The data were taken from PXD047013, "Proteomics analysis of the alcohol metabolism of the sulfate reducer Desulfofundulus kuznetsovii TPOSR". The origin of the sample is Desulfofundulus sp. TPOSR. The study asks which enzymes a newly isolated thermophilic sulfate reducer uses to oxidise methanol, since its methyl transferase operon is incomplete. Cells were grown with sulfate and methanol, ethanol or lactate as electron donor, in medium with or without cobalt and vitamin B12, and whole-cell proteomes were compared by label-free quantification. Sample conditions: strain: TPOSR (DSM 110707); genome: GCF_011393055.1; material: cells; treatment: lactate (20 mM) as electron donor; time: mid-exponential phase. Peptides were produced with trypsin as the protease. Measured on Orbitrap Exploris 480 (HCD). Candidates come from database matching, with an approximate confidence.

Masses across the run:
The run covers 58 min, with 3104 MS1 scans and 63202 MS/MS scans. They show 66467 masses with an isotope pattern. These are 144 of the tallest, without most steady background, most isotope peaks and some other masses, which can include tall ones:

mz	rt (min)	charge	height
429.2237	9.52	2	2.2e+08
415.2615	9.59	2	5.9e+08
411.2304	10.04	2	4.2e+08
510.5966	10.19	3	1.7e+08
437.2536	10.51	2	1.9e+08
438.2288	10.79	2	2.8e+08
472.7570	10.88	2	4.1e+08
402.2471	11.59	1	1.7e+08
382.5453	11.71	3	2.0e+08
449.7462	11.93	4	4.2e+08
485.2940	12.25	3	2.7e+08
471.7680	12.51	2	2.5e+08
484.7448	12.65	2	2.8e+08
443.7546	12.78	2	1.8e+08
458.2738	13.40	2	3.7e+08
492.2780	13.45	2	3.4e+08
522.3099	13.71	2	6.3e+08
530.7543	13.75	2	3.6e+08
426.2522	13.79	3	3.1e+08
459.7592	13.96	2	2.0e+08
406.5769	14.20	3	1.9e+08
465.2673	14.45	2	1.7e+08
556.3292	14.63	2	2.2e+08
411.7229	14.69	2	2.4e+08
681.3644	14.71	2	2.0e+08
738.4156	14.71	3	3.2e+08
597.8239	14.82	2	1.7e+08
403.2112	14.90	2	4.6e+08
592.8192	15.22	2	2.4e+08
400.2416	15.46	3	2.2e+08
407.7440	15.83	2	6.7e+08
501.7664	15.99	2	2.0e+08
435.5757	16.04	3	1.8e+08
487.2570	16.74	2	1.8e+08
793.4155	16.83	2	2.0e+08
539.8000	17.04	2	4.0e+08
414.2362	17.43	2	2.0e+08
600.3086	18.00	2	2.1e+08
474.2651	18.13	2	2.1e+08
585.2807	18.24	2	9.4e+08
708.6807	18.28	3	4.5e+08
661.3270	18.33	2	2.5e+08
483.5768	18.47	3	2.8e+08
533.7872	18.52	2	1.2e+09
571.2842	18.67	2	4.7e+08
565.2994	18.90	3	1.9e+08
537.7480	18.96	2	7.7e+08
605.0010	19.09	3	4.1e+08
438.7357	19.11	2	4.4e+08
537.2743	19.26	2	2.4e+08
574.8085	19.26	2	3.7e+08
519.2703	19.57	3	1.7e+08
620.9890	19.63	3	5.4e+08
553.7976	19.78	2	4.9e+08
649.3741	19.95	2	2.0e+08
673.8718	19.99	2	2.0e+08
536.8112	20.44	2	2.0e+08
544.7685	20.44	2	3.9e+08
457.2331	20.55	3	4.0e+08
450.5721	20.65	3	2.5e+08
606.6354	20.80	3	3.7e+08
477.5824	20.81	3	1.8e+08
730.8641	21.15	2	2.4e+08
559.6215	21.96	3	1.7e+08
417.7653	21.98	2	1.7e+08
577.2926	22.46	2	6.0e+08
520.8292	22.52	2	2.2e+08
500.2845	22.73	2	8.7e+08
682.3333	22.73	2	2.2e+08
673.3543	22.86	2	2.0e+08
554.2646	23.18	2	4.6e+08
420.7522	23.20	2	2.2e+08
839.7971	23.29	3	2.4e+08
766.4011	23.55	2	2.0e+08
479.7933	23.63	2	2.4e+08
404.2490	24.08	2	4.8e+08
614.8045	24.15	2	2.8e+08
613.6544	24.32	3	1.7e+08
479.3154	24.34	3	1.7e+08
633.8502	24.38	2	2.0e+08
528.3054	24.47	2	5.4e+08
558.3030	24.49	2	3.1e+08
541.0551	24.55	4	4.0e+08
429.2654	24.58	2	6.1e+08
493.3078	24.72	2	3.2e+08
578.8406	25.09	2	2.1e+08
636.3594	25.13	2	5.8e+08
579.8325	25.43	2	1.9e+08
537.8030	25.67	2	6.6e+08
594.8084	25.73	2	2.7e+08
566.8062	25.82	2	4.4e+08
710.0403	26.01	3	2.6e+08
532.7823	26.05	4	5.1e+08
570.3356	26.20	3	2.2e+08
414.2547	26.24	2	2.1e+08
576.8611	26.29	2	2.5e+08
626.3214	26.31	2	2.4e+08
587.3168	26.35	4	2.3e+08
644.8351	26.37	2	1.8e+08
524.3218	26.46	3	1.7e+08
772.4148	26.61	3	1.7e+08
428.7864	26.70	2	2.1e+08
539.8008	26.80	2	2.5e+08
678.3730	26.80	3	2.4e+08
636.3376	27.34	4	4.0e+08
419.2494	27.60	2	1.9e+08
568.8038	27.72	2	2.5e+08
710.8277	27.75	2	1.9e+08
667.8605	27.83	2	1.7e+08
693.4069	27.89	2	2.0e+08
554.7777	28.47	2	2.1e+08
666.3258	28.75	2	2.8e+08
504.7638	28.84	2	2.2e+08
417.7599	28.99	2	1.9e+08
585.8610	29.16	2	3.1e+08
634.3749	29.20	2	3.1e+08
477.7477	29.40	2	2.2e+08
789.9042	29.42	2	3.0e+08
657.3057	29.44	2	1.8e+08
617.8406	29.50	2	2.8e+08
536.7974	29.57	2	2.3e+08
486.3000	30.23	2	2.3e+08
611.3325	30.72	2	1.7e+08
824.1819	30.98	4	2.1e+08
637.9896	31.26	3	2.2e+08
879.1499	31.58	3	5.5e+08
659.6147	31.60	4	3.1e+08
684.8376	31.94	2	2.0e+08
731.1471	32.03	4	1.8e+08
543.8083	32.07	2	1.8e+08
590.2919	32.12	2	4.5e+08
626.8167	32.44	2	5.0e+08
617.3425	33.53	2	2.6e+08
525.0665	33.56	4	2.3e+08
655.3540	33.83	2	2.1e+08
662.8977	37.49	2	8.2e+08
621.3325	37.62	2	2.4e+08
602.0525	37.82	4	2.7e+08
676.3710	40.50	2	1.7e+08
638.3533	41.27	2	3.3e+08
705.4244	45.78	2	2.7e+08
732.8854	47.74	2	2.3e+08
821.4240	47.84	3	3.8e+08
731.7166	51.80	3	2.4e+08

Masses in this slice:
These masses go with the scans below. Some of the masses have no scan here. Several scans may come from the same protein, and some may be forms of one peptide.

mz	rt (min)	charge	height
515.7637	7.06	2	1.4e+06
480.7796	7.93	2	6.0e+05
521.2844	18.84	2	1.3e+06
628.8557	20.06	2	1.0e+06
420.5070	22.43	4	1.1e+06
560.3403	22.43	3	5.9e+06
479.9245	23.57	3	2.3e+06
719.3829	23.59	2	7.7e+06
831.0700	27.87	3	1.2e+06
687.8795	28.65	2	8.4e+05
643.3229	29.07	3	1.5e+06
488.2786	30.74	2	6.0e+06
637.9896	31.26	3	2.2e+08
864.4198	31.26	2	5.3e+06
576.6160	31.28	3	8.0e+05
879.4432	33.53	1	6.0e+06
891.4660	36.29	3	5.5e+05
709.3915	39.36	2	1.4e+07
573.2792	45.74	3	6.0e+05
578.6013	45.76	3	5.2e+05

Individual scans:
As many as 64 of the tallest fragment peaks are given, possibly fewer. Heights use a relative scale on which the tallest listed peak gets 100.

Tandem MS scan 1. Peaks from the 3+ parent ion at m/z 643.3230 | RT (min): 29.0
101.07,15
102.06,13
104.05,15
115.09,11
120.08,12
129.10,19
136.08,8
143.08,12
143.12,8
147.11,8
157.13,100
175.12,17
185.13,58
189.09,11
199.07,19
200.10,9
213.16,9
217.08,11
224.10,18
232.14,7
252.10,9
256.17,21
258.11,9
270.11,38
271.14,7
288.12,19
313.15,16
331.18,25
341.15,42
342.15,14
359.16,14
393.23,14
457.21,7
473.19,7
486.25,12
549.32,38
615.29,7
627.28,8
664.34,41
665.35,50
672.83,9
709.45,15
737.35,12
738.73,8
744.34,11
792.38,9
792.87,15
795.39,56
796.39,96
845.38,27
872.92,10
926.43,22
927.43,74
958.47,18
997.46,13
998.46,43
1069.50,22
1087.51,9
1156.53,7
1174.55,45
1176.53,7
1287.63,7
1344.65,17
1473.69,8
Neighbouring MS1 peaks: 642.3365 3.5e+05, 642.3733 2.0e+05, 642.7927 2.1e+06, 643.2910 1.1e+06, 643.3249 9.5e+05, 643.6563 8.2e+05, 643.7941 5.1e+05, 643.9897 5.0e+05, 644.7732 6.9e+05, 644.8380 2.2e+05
Peptide: ALAAQEGISELTEEHW[+15.9949]K (65%); else ALAAQEGISELTEEH[+15.9949]WK (5%)
Positional isomers that this scan does not fully resolve.
Peak annotations under the best match: 157.13 is a2, 185.13 is b2, 1174.55 is y9, 845.38 is y6, 331.18 is y2-H2O, 1069.50 is y8-H2O, 256.17 is b3, 129.10 is y1-H2O, 958.47 is y7, 1344.65 is y11, 792.87 is y13-NH3++, 101.07 is immonium Q, 102.06 is immonium E, 737.35 is y12++, 486.25 is y3, 744.34 is y5, 792.38 is y13-H2O++, 672.83 is y11++, 1087.51 is y8, 1473.69 is y12, 147.11 is y1, 1287.63 is y10, 1156.53 is y9-H2O, 615.29 is y4

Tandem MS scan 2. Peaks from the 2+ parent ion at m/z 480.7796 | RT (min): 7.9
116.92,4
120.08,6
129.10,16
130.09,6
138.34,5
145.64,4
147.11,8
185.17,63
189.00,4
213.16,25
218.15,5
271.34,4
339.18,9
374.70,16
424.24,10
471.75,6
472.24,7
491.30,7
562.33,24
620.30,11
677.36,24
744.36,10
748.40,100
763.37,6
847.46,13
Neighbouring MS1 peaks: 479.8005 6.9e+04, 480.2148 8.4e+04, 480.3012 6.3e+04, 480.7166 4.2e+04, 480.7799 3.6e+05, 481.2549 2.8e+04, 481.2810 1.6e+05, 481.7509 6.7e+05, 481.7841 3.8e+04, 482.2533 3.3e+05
Peptide: LVADASTRK (99%)
Peak annotations: 748.40 is y7, 185.17 is a2, 213.16 is b2, 562.33 is y5, 677.36 is y6, 374.70 is y7++, 129.10 is y1-H2O, 424.24 is y8++, 339.18 is y6++, 147.11 is y1, 491.30 is y4, 130.09 is y1-NH3

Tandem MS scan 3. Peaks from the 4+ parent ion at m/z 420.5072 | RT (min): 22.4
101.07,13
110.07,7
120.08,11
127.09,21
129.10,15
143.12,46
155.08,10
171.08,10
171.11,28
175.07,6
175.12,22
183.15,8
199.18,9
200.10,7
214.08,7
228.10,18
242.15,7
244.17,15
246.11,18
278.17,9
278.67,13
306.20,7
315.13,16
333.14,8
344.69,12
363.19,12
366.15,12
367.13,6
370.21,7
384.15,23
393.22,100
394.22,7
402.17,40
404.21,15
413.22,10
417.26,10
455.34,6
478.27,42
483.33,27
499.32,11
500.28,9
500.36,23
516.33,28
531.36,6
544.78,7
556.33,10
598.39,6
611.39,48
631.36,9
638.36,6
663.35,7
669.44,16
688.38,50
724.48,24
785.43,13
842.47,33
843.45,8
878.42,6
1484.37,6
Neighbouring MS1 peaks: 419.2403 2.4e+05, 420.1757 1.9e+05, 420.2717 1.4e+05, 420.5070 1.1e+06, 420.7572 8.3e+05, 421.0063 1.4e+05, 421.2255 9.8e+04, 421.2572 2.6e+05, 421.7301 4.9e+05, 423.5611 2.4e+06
Peptide: KLLGAQILGPGDVNKR (99%)
Peak annotations: 393.22 is y7++, 688.38 is y6, 611.39 is b6, 143.12 is internal LG-CO, 478.27 is y9++, 516.33 is y4, 171.11 is internal LG, 483.33 is b5, 724.48 is b7, 175.12 is y1, 127.09 is internal GP-CO, 785.43 is y7, 101.07 is immonium Q, 344.69 is y6++, 417.26 is y3, 155.08 is internal GP, 631.36 is y5, 242.15 is internal QI, 306.20 is b6++, 370.21 is internal LGAQ, 200.10 is internal AQ

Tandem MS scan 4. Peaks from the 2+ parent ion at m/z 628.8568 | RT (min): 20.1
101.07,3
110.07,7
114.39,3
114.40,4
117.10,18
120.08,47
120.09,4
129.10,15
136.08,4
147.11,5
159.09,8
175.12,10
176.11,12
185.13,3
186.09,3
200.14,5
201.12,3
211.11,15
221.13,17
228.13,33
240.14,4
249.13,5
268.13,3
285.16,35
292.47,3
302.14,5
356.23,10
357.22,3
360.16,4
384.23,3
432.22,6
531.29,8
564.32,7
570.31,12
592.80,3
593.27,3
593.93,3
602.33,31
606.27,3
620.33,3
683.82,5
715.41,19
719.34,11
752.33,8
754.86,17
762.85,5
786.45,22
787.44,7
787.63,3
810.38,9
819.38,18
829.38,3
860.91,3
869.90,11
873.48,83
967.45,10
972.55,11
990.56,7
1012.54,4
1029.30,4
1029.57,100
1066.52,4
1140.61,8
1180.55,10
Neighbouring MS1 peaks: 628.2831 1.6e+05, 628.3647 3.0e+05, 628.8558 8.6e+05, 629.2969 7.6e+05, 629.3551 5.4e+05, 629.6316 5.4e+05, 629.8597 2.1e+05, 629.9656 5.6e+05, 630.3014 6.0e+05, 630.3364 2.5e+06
Peptide: VQGVSAIAVQER (99%)
Peak annotations: 1029.57 is y10, 873.48 is y8, 285.16 is b3, 228.13 is b2, 602.33 is y5, 786.45 is y7, 715.41 is y6, 211.11 is b2-NH3, 570.31 is y11-H2O++, 972.55 is y9, 356.23 is a4, 175.12 is y1, 1140.61 is y11-NH3, 531.29 is y4, 432.22 is y3, 200.14 is a2, 1012.54 is y10-NH3, 268.13 is b3-NH3, 185.13 is internal AI, 384.23 is b4, 620.33 is precursor-NH3++, 101.07 is immonium Q

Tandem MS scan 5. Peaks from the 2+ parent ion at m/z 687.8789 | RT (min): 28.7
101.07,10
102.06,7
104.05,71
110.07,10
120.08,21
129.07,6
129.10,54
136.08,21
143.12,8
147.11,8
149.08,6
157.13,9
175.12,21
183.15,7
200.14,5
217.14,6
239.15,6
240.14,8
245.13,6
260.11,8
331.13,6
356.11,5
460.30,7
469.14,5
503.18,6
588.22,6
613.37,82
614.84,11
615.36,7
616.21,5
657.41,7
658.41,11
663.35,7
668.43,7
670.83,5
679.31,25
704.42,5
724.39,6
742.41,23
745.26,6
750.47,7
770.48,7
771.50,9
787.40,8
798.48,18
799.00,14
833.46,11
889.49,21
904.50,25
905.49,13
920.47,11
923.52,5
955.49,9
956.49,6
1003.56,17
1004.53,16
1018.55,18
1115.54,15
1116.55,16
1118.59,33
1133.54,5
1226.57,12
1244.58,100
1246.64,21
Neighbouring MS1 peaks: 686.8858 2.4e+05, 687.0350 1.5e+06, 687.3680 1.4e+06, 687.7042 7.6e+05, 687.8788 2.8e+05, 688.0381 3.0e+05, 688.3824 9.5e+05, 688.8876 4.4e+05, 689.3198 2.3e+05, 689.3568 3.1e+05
Peptide: KQDVAELMALTR (99%)
Peak annotations: 104.05 is immonium M, 1118.59 is y10, 904.50 is y8, 175.12 is y1, 1246.64 is y11, 1003.56 is y9, 833.46 is y7, 101.07 is immonium Q, 240.14 is b2-NH3, 460.30 is y4, 102.06 is immonium E, 239.15 is b2-H2O, 704.42 is y6

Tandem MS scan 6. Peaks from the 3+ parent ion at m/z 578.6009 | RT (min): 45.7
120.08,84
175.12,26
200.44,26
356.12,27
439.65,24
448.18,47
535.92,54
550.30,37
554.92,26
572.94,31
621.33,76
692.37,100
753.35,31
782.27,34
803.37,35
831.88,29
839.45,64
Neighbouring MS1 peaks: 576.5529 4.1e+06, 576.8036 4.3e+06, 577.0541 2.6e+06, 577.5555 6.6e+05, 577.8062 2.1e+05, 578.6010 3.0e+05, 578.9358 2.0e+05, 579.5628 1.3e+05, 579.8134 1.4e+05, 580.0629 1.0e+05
Peptide: AGTGGEEAALFAADLFR plus a calcium ion in place of two protons (+37.947 Da), site not determined (90%)
Peak annotations: 692.37 is y6, 120.08 is immonium F, 621.33 is y5, 839.45 is y7, 535.92 is y15+++, 550.30 is y4, 803.37 is y15++, 782.27 is b9, 831.88 is y16++, 554.92 is y16+++, 175.12 is y1

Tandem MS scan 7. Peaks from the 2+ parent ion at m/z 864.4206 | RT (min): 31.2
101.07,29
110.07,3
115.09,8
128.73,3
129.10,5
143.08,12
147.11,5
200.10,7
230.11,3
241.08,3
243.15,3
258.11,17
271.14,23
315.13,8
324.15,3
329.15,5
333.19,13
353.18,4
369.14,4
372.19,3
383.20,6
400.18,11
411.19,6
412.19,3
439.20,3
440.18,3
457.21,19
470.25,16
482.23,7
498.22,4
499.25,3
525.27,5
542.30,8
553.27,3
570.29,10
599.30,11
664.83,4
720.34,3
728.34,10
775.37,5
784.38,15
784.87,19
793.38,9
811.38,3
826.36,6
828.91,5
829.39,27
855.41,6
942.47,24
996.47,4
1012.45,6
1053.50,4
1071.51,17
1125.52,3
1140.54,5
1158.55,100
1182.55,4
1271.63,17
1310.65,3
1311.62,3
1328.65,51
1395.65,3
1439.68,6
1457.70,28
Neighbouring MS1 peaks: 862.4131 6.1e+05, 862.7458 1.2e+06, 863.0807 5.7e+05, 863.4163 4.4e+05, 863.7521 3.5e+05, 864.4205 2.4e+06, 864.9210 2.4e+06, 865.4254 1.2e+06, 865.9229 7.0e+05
Peptide: AAQEGISELTEEHWK (99%)
Peak annotations: 1158.55 is y9, 1328.65 is y11, 101.07 is immonium Q, 1457.70 is y12, 829.39 is y6, 942.47 is y7, 271.14 is b3, 457.21 is b5, 784.87 is y13-NH3++, 1071.51 is y8, 258.11 is internal QE, 1271.63 is y10, 470.25 is y3, 784.38 is y13-H2O++, 333.19 is y2, 143.08 is b2, 599.30 is y4, 400.18 is b4, 728.34 is y5, 570.29 is b6, 793.38 is y13++, 542.30 is a6, 315.13 is internal QEG, 115.09 is a2, 200.10 is internal AQ, 855.41 is precursor-H2O++, 1439.68 is y12-H2O, 147.11 is y1, 329.15 is internal AQE, 828.91 is y14++, 1140.54 is y9-H2O, 129.10 is y1-H2O, 664.83 is y11++, 1053.50 is y8-H2O, 1395.65 is b13, 439.20 is b5-H2O, 440.18 is b5-NH3, 372.19 is a4, 553.27 is b6-NH3, 324.15 is internal HW, 230.11 is internal QE-CO, 720.34 is y12-H2O++, 243.15 is a3, 110.07 is immonium H, 1311.62 is y11-NH3, 811.38 is y6-H2O, 1310.65 is y11-H2O

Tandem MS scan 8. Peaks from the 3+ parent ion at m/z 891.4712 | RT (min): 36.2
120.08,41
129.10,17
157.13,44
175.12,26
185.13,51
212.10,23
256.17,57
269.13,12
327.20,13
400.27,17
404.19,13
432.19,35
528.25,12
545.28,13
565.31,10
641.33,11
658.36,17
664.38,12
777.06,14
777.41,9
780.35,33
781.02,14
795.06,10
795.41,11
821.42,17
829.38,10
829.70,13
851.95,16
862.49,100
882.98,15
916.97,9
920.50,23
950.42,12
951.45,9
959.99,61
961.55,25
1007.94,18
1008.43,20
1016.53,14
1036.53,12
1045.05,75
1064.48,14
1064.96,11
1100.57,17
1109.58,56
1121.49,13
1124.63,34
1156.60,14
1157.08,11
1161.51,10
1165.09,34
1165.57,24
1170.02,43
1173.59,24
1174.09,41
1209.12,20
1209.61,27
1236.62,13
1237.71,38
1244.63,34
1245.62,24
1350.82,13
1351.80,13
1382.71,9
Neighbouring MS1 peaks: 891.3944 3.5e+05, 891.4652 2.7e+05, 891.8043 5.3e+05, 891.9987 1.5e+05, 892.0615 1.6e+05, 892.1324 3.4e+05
Peptide: ALAAQEGISELTEEHW[+15.9949]KVVNYLR (30%); else ALAAQEGISELTEEH[+15.9949]WKVVNYLR (10%)
Positional isomers that this scan does not fully resolve.
Peak annotations under the best match: 1045.05 is y17++, 959.99 is y15++, 256.17 is b3, 1109.58 is y18++, 185.13 is b2, 157.13 is a2, 1174.09 is y19++ iso1, 1165.09 is y19-NH3++, 1244.63 is y21++, 175.12 is y1, 1173.59 is y19++, 1209.12 is y20++, 1100.57 is y18-H2O++, 851.95 is y13++, 1016.53 is y16++, 327.20 is b4, 1036.53 is y17-NH3++, 664.38 is y5, 641.33 is b7, 795.41 is y12++, 565.31 is y4

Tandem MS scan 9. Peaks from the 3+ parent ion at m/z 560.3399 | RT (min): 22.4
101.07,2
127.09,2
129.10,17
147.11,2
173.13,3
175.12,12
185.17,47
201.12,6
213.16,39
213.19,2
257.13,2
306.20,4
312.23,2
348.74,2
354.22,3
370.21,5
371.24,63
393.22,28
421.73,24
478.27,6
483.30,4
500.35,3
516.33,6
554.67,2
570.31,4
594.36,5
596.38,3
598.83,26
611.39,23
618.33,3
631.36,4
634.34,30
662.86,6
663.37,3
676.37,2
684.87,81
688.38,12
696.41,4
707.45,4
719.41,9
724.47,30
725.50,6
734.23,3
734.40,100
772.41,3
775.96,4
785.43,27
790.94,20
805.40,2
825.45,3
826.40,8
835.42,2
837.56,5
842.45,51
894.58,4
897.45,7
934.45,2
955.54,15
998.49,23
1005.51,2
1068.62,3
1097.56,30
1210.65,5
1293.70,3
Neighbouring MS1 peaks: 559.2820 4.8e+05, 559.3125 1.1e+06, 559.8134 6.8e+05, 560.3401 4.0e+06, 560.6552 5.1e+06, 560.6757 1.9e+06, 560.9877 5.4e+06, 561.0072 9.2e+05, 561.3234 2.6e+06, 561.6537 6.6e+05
Same neutral mass as scan 3, at another charge and at about the same time. Recurring here: that scan's b7, y1, y4, y5, y6, y7, y7++ and y9++.
Peptide: KLLGAQILGPGDVNKR (99%)
Peak annotations: 842.45 is y8, 724.47 is b7, 393.22 is y7++, 785.43 is y7, 421.73 is y8++, 611.39 is b6, 955.54 is y9, 688.38 is y6, 175.12 is y1, 719.41 is y14++, 478.27 is y9++, 516.33 is y4, 370.21 is internal LGAQ, 837.56 is b8, 594.36 is b6-NH3, 775.96 is y15++, 894.58 is b9, 631.36 is y5, 707.45 is b7-NH3, 306.20 is b6++, 1068.62 is y10, 101.07 is immonium Q, 257.13 is internal GAQ, 554.67 is precursor-NH3+++

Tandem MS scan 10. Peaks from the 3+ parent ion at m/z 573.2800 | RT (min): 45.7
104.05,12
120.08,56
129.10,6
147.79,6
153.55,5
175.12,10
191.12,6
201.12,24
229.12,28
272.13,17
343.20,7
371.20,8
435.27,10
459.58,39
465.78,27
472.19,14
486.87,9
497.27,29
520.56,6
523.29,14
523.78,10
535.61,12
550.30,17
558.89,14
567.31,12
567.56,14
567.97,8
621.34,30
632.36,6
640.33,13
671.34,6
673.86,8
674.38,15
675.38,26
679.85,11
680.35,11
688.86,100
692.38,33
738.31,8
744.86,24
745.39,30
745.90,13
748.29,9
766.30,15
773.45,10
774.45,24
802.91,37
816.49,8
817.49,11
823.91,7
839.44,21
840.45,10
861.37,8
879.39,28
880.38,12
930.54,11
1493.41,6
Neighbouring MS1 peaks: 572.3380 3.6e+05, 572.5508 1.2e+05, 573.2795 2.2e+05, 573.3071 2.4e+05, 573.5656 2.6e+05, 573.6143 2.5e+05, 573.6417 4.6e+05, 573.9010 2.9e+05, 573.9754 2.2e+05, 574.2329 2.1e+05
Against scan 6, this peptide measures about 15.96 Da lighter. Recurring here: that scan's y1, y4, y5, y6 and y7. Moved by the same mass: scan 6's b9 to 766.30.
Peptide: AGTGGEEAALFAADLFR plus a sodium ion in place of a proton (+21.982 Da), site not determined (90%)
Peak annotations: 120.08 is immonium F, 692.38 is y6, 621.34 is y5, 879.39 is b10, 744.86 is y14++, 839.44 is y7, 272.13 is internal EAA, 550.30 is y4, 766.30 is b9, 435.27 is y3, 175.12 is y1, 748.29 is b9-H2O, 861.37 is b10-H2O, 371.20 is internal AADL

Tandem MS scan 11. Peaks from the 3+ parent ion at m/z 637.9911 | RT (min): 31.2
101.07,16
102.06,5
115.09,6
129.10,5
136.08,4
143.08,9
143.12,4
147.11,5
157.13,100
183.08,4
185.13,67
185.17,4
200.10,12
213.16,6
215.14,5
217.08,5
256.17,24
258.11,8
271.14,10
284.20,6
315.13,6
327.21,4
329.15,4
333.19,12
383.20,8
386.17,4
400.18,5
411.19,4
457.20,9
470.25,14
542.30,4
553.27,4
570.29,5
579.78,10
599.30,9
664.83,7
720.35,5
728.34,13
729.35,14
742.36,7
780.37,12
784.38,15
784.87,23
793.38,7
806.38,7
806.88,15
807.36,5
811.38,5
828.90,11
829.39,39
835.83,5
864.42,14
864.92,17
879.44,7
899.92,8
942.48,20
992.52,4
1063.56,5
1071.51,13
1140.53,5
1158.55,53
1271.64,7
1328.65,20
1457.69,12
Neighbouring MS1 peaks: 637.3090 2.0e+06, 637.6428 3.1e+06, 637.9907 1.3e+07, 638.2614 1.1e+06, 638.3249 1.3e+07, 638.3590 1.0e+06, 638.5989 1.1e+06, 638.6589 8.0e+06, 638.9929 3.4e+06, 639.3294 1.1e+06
Compared with scan 7, the neutral mass is about 184.12 Da heavier. The two peak together, so the shorter may have broken off the longer in the ion source. Recurring here: that scan's y8, y9, y10, y11, y11++, y12, y13++ and y14++. Shifted by that mass: that scan's b2 to 327.21 (b4 here).
Peptide: ALAAQEGISELTEEHWK (99%)
Peak annotations: 157.13 is a2, 185.13 is b2, 1158.55 is y9, 829.39 is y6, 256.17 is b3, 784.87 is y13-NH3++, 1328.65 is y11, 942.48 is y7, 864.92 is y15++ iso1, 101.07 is immonium Q, 784.38 is y13-H2O++, 729.35 is y12++, 470.25 is y3, 864.42 is y15++, 728.34 is y5, 1071.51 is y8, 333.19 is y2, 200.10 is internal AQ, 1457.69 is y12, 828.90 is y14++, 271.14 is internal AAQ, 579.78 is y9++, 143.08 is internal AA, 599.30 is y4, 258.11 is internal QE, 664.83 is y11++, 793.38 is y13++, 1271.64 is y10, 115.09 is internal AA-CO, 315.13 is internal QEG, 215.14 is internal LT, 147.11 is y1, 720.35 is y12-H2O++, 1140.53 is y9-H2O, 811.38 is y6-H2O, 217.08 is internal SE, 102.06 is immonium E, 129.10 is y1-H2O, 327.21 is b4, 329.15 is internal AQE, 386.17 is internal AQEG

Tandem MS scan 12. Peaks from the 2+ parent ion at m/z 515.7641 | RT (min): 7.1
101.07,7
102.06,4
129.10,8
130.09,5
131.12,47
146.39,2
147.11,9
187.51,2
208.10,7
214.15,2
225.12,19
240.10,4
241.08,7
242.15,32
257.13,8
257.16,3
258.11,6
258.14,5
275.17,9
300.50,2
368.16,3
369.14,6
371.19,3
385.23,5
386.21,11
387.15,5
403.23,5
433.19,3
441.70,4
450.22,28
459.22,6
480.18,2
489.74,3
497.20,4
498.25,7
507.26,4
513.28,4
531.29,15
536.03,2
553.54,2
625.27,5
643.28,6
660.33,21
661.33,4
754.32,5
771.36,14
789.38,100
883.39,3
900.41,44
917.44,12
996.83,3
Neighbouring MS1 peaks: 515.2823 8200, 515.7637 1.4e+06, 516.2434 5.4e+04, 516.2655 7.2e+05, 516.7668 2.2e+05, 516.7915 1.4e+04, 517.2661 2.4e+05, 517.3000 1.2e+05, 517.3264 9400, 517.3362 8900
Peptide: LQEEQQQK (99%)
Peak annotations: 789.38 is y6, 900.41 is y7-NH3, 242.15 is b2, 450.22 is y7-H2O++, 660.33 is y5, 225.12 is b2-NH3, 531.29 is y4, 771.36 is y6-H2O, 917.44 is y7, 386.21 is y3-NH3, 275.17 is y2, 147.11 is y1, 257.13 is internal QQ, 129.10 is y1-H2O, 101.07 is immonium Q, 258.11 is internal QE, 369.14 is internal QEE-H2O, 459.22 is y7++, 403.23 is y3, 387.15 is internal QEE, 258.14 is y2-NH3, 130.09 is y1-NH3, 513.28 is y4-H2O, 240.10 is internal QE-H2O, 102.06 is immonium E, 507.26 is precursor-NH3++, 371.19 is b3, 214.15 is a2

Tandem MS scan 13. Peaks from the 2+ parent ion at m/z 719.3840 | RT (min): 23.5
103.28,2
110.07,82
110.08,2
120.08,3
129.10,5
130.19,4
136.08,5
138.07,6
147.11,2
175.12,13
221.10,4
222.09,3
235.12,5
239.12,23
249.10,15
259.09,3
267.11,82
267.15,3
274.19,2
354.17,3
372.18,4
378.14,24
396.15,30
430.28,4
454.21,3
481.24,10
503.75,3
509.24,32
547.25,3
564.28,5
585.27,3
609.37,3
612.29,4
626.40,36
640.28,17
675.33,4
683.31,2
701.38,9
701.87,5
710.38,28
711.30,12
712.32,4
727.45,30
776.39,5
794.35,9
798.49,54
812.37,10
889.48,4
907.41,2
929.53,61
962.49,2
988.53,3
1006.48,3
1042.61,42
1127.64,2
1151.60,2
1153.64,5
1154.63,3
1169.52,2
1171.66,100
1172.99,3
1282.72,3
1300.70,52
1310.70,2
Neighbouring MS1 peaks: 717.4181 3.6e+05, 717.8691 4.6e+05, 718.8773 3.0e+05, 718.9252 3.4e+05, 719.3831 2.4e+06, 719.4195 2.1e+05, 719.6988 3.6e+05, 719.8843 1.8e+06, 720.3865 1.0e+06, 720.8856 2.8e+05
Peptide: HEELMATPVGVVR (99%)
Peak annotations: 1171.66 is y11, 110.07 is immonium H, 267.11 is b2, 929.53 is y9, 798.49 is y8, 1300.70 is y12, 1042.61 is y10, 626.40 is y6, 509.24 is b4, 727.45 is y7, 396.15 is b3, 710.38 is precursor-H2O++, 378.14 is b3-H2O, 239.12 is a2, 640.28 is b5, 249.10 is b2-H2O, 175.12 is y1, 481.24 is a4, 812.37 is b7, 794.35 is b7-H2O, 1153.64 is y11-H2O, 430.28 is y4, 612.29 is a5, 372.18 is internal EEL, 259.09 is internal EE, 1154.63 is y11-NH3, 354.17 is internal EEL-H2O, 609.37 is y6-NH3, 274.19 is y2

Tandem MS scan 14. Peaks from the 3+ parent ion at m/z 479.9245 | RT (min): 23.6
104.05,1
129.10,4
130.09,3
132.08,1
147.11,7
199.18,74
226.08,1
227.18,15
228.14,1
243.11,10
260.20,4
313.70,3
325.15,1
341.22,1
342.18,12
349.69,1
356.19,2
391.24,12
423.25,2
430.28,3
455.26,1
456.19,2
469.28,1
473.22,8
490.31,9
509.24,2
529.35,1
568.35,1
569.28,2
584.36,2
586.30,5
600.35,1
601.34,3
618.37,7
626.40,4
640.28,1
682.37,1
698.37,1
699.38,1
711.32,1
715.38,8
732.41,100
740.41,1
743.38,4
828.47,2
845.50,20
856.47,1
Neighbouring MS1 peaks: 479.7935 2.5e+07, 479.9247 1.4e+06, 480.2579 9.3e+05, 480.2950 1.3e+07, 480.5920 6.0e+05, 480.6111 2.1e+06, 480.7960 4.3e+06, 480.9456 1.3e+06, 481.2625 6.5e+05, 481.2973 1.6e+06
Same neutral mass as scan 13, at another charge and at about the same time. Shared peaks include scan 13's b4, b5, y4 and y6.
Peptide: HEELMATPVGVVR (90%)
Peak annotations: 391.24 is y8-NH3++, 626.40 is y6, 430.28 is y4, 313.70 is y6++, 509.24 is b4, 104.05 is immonium M, 711.32 is b6, 529.35 is y5, 640.28 is b5
Likely co-fragmented peptide: LINQVMLK, charge 2, m/z 479.79; its peaks: 147.11 is y1, 227.18 is b2, 260.20 is y2, 341.22 is b3, 469.28 is b4, 490.31 is y4, 568.35 is b5, 618.37 is y5, 699.38 is b6, 732.41 is y6, 845.50 is y7

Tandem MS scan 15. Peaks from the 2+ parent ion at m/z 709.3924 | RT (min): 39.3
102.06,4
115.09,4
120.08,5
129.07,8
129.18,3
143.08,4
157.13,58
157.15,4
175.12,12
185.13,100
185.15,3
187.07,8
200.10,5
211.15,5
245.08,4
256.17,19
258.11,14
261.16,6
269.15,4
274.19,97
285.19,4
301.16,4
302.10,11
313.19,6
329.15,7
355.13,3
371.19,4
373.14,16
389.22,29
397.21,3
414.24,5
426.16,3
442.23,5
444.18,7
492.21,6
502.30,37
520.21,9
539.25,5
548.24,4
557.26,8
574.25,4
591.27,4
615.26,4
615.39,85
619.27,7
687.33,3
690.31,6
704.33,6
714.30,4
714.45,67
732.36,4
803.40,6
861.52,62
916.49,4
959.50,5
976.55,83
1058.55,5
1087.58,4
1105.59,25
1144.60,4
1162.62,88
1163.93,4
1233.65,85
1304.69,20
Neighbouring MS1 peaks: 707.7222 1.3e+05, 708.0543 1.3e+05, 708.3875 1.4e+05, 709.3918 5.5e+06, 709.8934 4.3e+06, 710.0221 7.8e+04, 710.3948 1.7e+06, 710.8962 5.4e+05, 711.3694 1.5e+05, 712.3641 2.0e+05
Peptide: LAAGEDFVLLDVR (99%)
Peak annotations: 185.13 is b2, 274.19 is y2, 1162.62 is y10, 1233.65 is y11, 615.39 is y5, 976.55 is y8, 714.45 is y6, 861.52 is y7, 157.13 is a2, 502.30 is y4, 389.22 is y3, 1105.59 is y9, 1304.69 is y12, 256.17 is b3, 373.14 is internal AGED, 258.11 is internal AGE, 175.12 is y1, 302.10 is internal GED, 129.07 is internal AG, 187.07 is internal GE, 557.26 is b6, 329.15 is internal AAGE, 313.19 is b4, 803.40 is b8, 704.33 is b7, 120.08 is immonium F, 414.24 is a5, 200.10 is internal AAG, 442.23 is b5, 539.25 is b6-H2O, 102.06 is immonium E, 1144.60 is b11, 143.08 is internal AA, 245.08 is internal ED, 115.09 is internal AA-CO, 285.19 is a4, 1087.58 is y9-H2O, 916.49 is b9

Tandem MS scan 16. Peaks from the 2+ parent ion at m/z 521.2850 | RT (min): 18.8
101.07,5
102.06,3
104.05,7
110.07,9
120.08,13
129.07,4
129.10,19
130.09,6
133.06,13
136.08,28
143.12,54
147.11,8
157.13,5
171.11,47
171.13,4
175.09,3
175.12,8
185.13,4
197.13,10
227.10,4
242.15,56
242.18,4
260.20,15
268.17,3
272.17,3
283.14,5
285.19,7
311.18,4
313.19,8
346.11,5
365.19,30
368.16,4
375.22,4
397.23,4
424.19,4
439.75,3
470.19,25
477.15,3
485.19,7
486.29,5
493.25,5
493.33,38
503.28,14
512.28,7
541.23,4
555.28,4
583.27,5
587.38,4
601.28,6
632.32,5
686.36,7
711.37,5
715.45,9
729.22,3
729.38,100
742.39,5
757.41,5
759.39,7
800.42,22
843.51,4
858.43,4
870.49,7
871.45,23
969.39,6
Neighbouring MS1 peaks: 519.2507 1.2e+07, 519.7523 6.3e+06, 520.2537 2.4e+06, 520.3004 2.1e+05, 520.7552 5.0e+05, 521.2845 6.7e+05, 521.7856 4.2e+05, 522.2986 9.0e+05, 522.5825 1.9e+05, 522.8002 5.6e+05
Peptide: GLAAPEGADLK (99%)
Peak annotations: 729.38 is y7, 242.15 is b3, 143.12 is a2, 171.11 is b2, 365.19 is y7++, 470.19 is internal PEGAD, 871.45 is y9, 800.42 is y8, 129.10 is y1-H2O, 260.20 is y2, 503.28 is y5, 147.11 is y1, 313.19 is b4, 285.19 is a4, 130.09 is y1-NH3, 632.32 is y6, 583.27 is internal PEGADL, 711.37 is y7-H2O, 101.07 is internal GA-CO, 157.13 is internal LA-CO, 227.10 is internal PE, 129.07 is internal GA, 375.22 is y3, 185.13 is internal LA, 102.06 is immonium E

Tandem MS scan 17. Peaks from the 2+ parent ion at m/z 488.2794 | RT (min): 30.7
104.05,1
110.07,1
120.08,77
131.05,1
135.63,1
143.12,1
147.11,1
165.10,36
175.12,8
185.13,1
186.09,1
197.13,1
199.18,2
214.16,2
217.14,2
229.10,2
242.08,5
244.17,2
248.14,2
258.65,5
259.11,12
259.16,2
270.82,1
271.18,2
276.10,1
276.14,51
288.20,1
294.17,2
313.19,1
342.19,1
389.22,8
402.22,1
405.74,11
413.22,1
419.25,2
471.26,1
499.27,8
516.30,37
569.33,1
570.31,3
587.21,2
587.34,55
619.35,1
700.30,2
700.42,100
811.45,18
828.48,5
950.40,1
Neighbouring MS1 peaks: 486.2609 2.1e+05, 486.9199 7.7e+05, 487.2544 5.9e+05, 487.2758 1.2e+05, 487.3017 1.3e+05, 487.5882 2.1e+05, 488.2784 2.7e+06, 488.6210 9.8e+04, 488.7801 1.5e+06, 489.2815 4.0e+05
Peptide: FQIAPMIR (99%)
Peak annotations: 700.42 is y6, 120.08 is immonium F, 587.34 is y5, 276.14 is b2, 516.30 is y4, 811.45 is y7-NH3, 259.11 is b2-NH3, 175.12 is y1, 389.22 is b3, 499.27 is y4-NH3, 258.65 is y4++, 828.48 is y7, 570.31 is y5-NH3, 271.18 is y2-NH3, 248.14 is a2, 229.10 is internal PM, 294.17 is y5++, 419.25 is y3, 288.20 is y2, 342.19 is internal PMI, 313.19 is internal QIA, 104.05 is immonium M, 402.22 is y3-NH3, 413.22 is internal IAPM, 185.13 is internal IA

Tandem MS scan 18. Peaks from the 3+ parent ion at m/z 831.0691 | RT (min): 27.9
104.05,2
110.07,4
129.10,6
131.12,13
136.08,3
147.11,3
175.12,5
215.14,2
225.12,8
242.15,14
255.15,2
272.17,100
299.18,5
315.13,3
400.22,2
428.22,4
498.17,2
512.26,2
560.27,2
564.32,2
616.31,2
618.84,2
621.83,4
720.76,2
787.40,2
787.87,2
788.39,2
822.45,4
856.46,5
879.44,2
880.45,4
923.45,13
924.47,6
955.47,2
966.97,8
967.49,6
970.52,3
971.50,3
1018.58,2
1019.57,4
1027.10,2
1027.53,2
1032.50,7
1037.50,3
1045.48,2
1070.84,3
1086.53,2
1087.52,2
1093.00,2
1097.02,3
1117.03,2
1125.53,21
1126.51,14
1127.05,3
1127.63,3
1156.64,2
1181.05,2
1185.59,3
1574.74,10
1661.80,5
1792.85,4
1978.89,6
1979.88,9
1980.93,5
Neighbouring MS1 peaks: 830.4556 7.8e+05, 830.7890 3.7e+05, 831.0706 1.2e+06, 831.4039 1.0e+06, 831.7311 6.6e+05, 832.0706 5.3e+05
Peptide: LQGEMSPYEVDDSSPSIIRDPR (90%)
Peak annotations: 272.17 is y2, 1125.53 is y20++, 242.15 is b2, 923.45 is y16++, 966.97 is y17++, 225.12 is b2-NH3, 1032.50 is y18++, 175.12 is y1, 299.18 is b3, 428.22 is b4, 621.83 is y11++, 1097.02 is y19++, 1127.63 is y10, 315.13 is internal QGE, 136.08 is immonium Y, 564.32 is y10++, 255.15 is y2-NH3, 104.05 is immonium M, 1117.03 is y20-NH3++, 400.22 is a4, 1181.05 is y21-NH3++

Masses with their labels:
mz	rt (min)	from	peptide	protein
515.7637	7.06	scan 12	LQEEQQQK	prfA
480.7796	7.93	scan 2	LVADASTRK	NADPH-dependent 2,4-dienoyl-CoA reductase, sulfur reductase (A0A1M6LXL7)
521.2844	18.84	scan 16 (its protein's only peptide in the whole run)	GLAAPEGADLK	Stage V sporulation protein S (A0A6N7IVY0) (rests on one peptide)
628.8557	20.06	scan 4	VQGVSAIAVQER	NAD(P)-dependent iron-only hydrogenase catalytic subunit (A0A1M6EME0)
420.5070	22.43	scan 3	KLLGAQILGPGDVNKR	NADPH-dependent 2,4-dienoyl-CoA reductase, sulfur reductase (A0A1M6LXL7)
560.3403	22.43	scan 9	KLLGAQILGPGDVNKR	NADPH-dependent 2,4-dienoyl-CoA reductase, sulfur reductase (A0A1M6LXL7)
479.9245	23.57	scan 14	HEELMATPVGVVR	NADPH-dependent 2,4-dienoyl-CoA reductase, sulfur reductase (A0A1M6LXL7)
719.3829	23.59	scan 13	HEELMATPVGVVR	NADPH-dependent 2,4-dienoyl-CoA reductase, sulfur reductase (A0A1M6LXL7)
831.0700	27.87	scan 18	LQGEMSPYEVDDSSPSIIRDPR	NAD(P)-dependent iron-only hydrogenase catalytic subunit (A0A1M6EME0)
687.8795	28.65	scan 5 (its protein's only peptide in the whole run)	KQDVAELMALTR	histidine kinase (A0A6N7IPG3) (rests on one peptide)
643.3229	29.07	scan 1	ALAAQEGISELTEEHW[+15.9949]K (uncertain)	tRNA 2-thiouridine synthesizing protein E (A0A1M6DA88), if the peptide is right
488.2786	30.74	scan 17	FQIAPMIR	tRNA 2-thiouridine synthesizing protein E (A0A1M6DA88)
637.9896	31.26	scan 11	ALAAQEGISELTEEHWK	tRNA 2-thiouridine synthesizing protein E (A0A1M6DA88)
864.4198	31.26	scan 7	AAQEGISELTEEHWK	tRNA 2-thiouridine synthesizing protein E (A0A1M6DA88)
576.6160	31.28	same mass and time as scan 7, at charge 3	AAQEGISELTEEHWK	tRNA 2-thiouridine synthesizing protein E (A0A1M6DA88)
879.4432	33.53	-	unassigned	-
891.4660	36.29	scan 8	ALAAQEGISELTEEHW[+15.9949]KVVNYLR (only a guess)	tRNA 2-thiouridine synthesizing protein E (A0A1M6DA88), if the peptide is right
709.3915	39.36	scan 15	LAAGEDFVLLDVR	NADPH-dependent 2,4-dienoyl-CoA reductase, sulfur reductase (A0A1M6LXL7)
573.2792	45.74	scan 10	AGTGGEEAALFAADLFR with a sodium ion in place of a proton (+21.982 Da) (unlocalised)	prfA
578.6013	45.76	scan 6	AGTGGEEAALFAADLFR with a calcium ion in place of two protons (+37.947 Da) (unlocalised)	prfA

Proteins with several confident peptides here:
- Scans 2, 3, 9, 13, 14 and 15: 4 peptides of NADPH-dependent 2,4-dienoyl-CoA reductase, sulfur reductase (SAMN02745219_03268, A0A1M6LXL7, Desulfofundulus thermosubterraneus). These scans cover residues 60-72, 390-413 and 475-487 of its 569 residues.
- Scans 4 and 18: 2 peptides of NAD(P)-dependent iron-only hydrogenase catalytic subunit (SAMN02745219_01250, A0A1M6EME0, Desulfofundulus thermosubterraneus). These scans cover residues 125-146 and 161-172 of its 574 residues.
- Scans 6, 10 and 12: 2 peptides of Peptide chain release factor 1 (prfA, A0A1M6HLM1, Desulfofundulus thermosubterraneus). These scans cover residues 116-132 and 280-287 of its 357 residues.
- Scans 7, 11 and 17: 3 peptides of tRNA 2-thiouridine synthesizing protein E (SAMN02745219_00880, A0A1M6DA88, Desulfofundulus thermosubterraneus). These scans cover residues 32-48 and 60-67 of its 105 residues. Scans 1 and 8 may belong here too.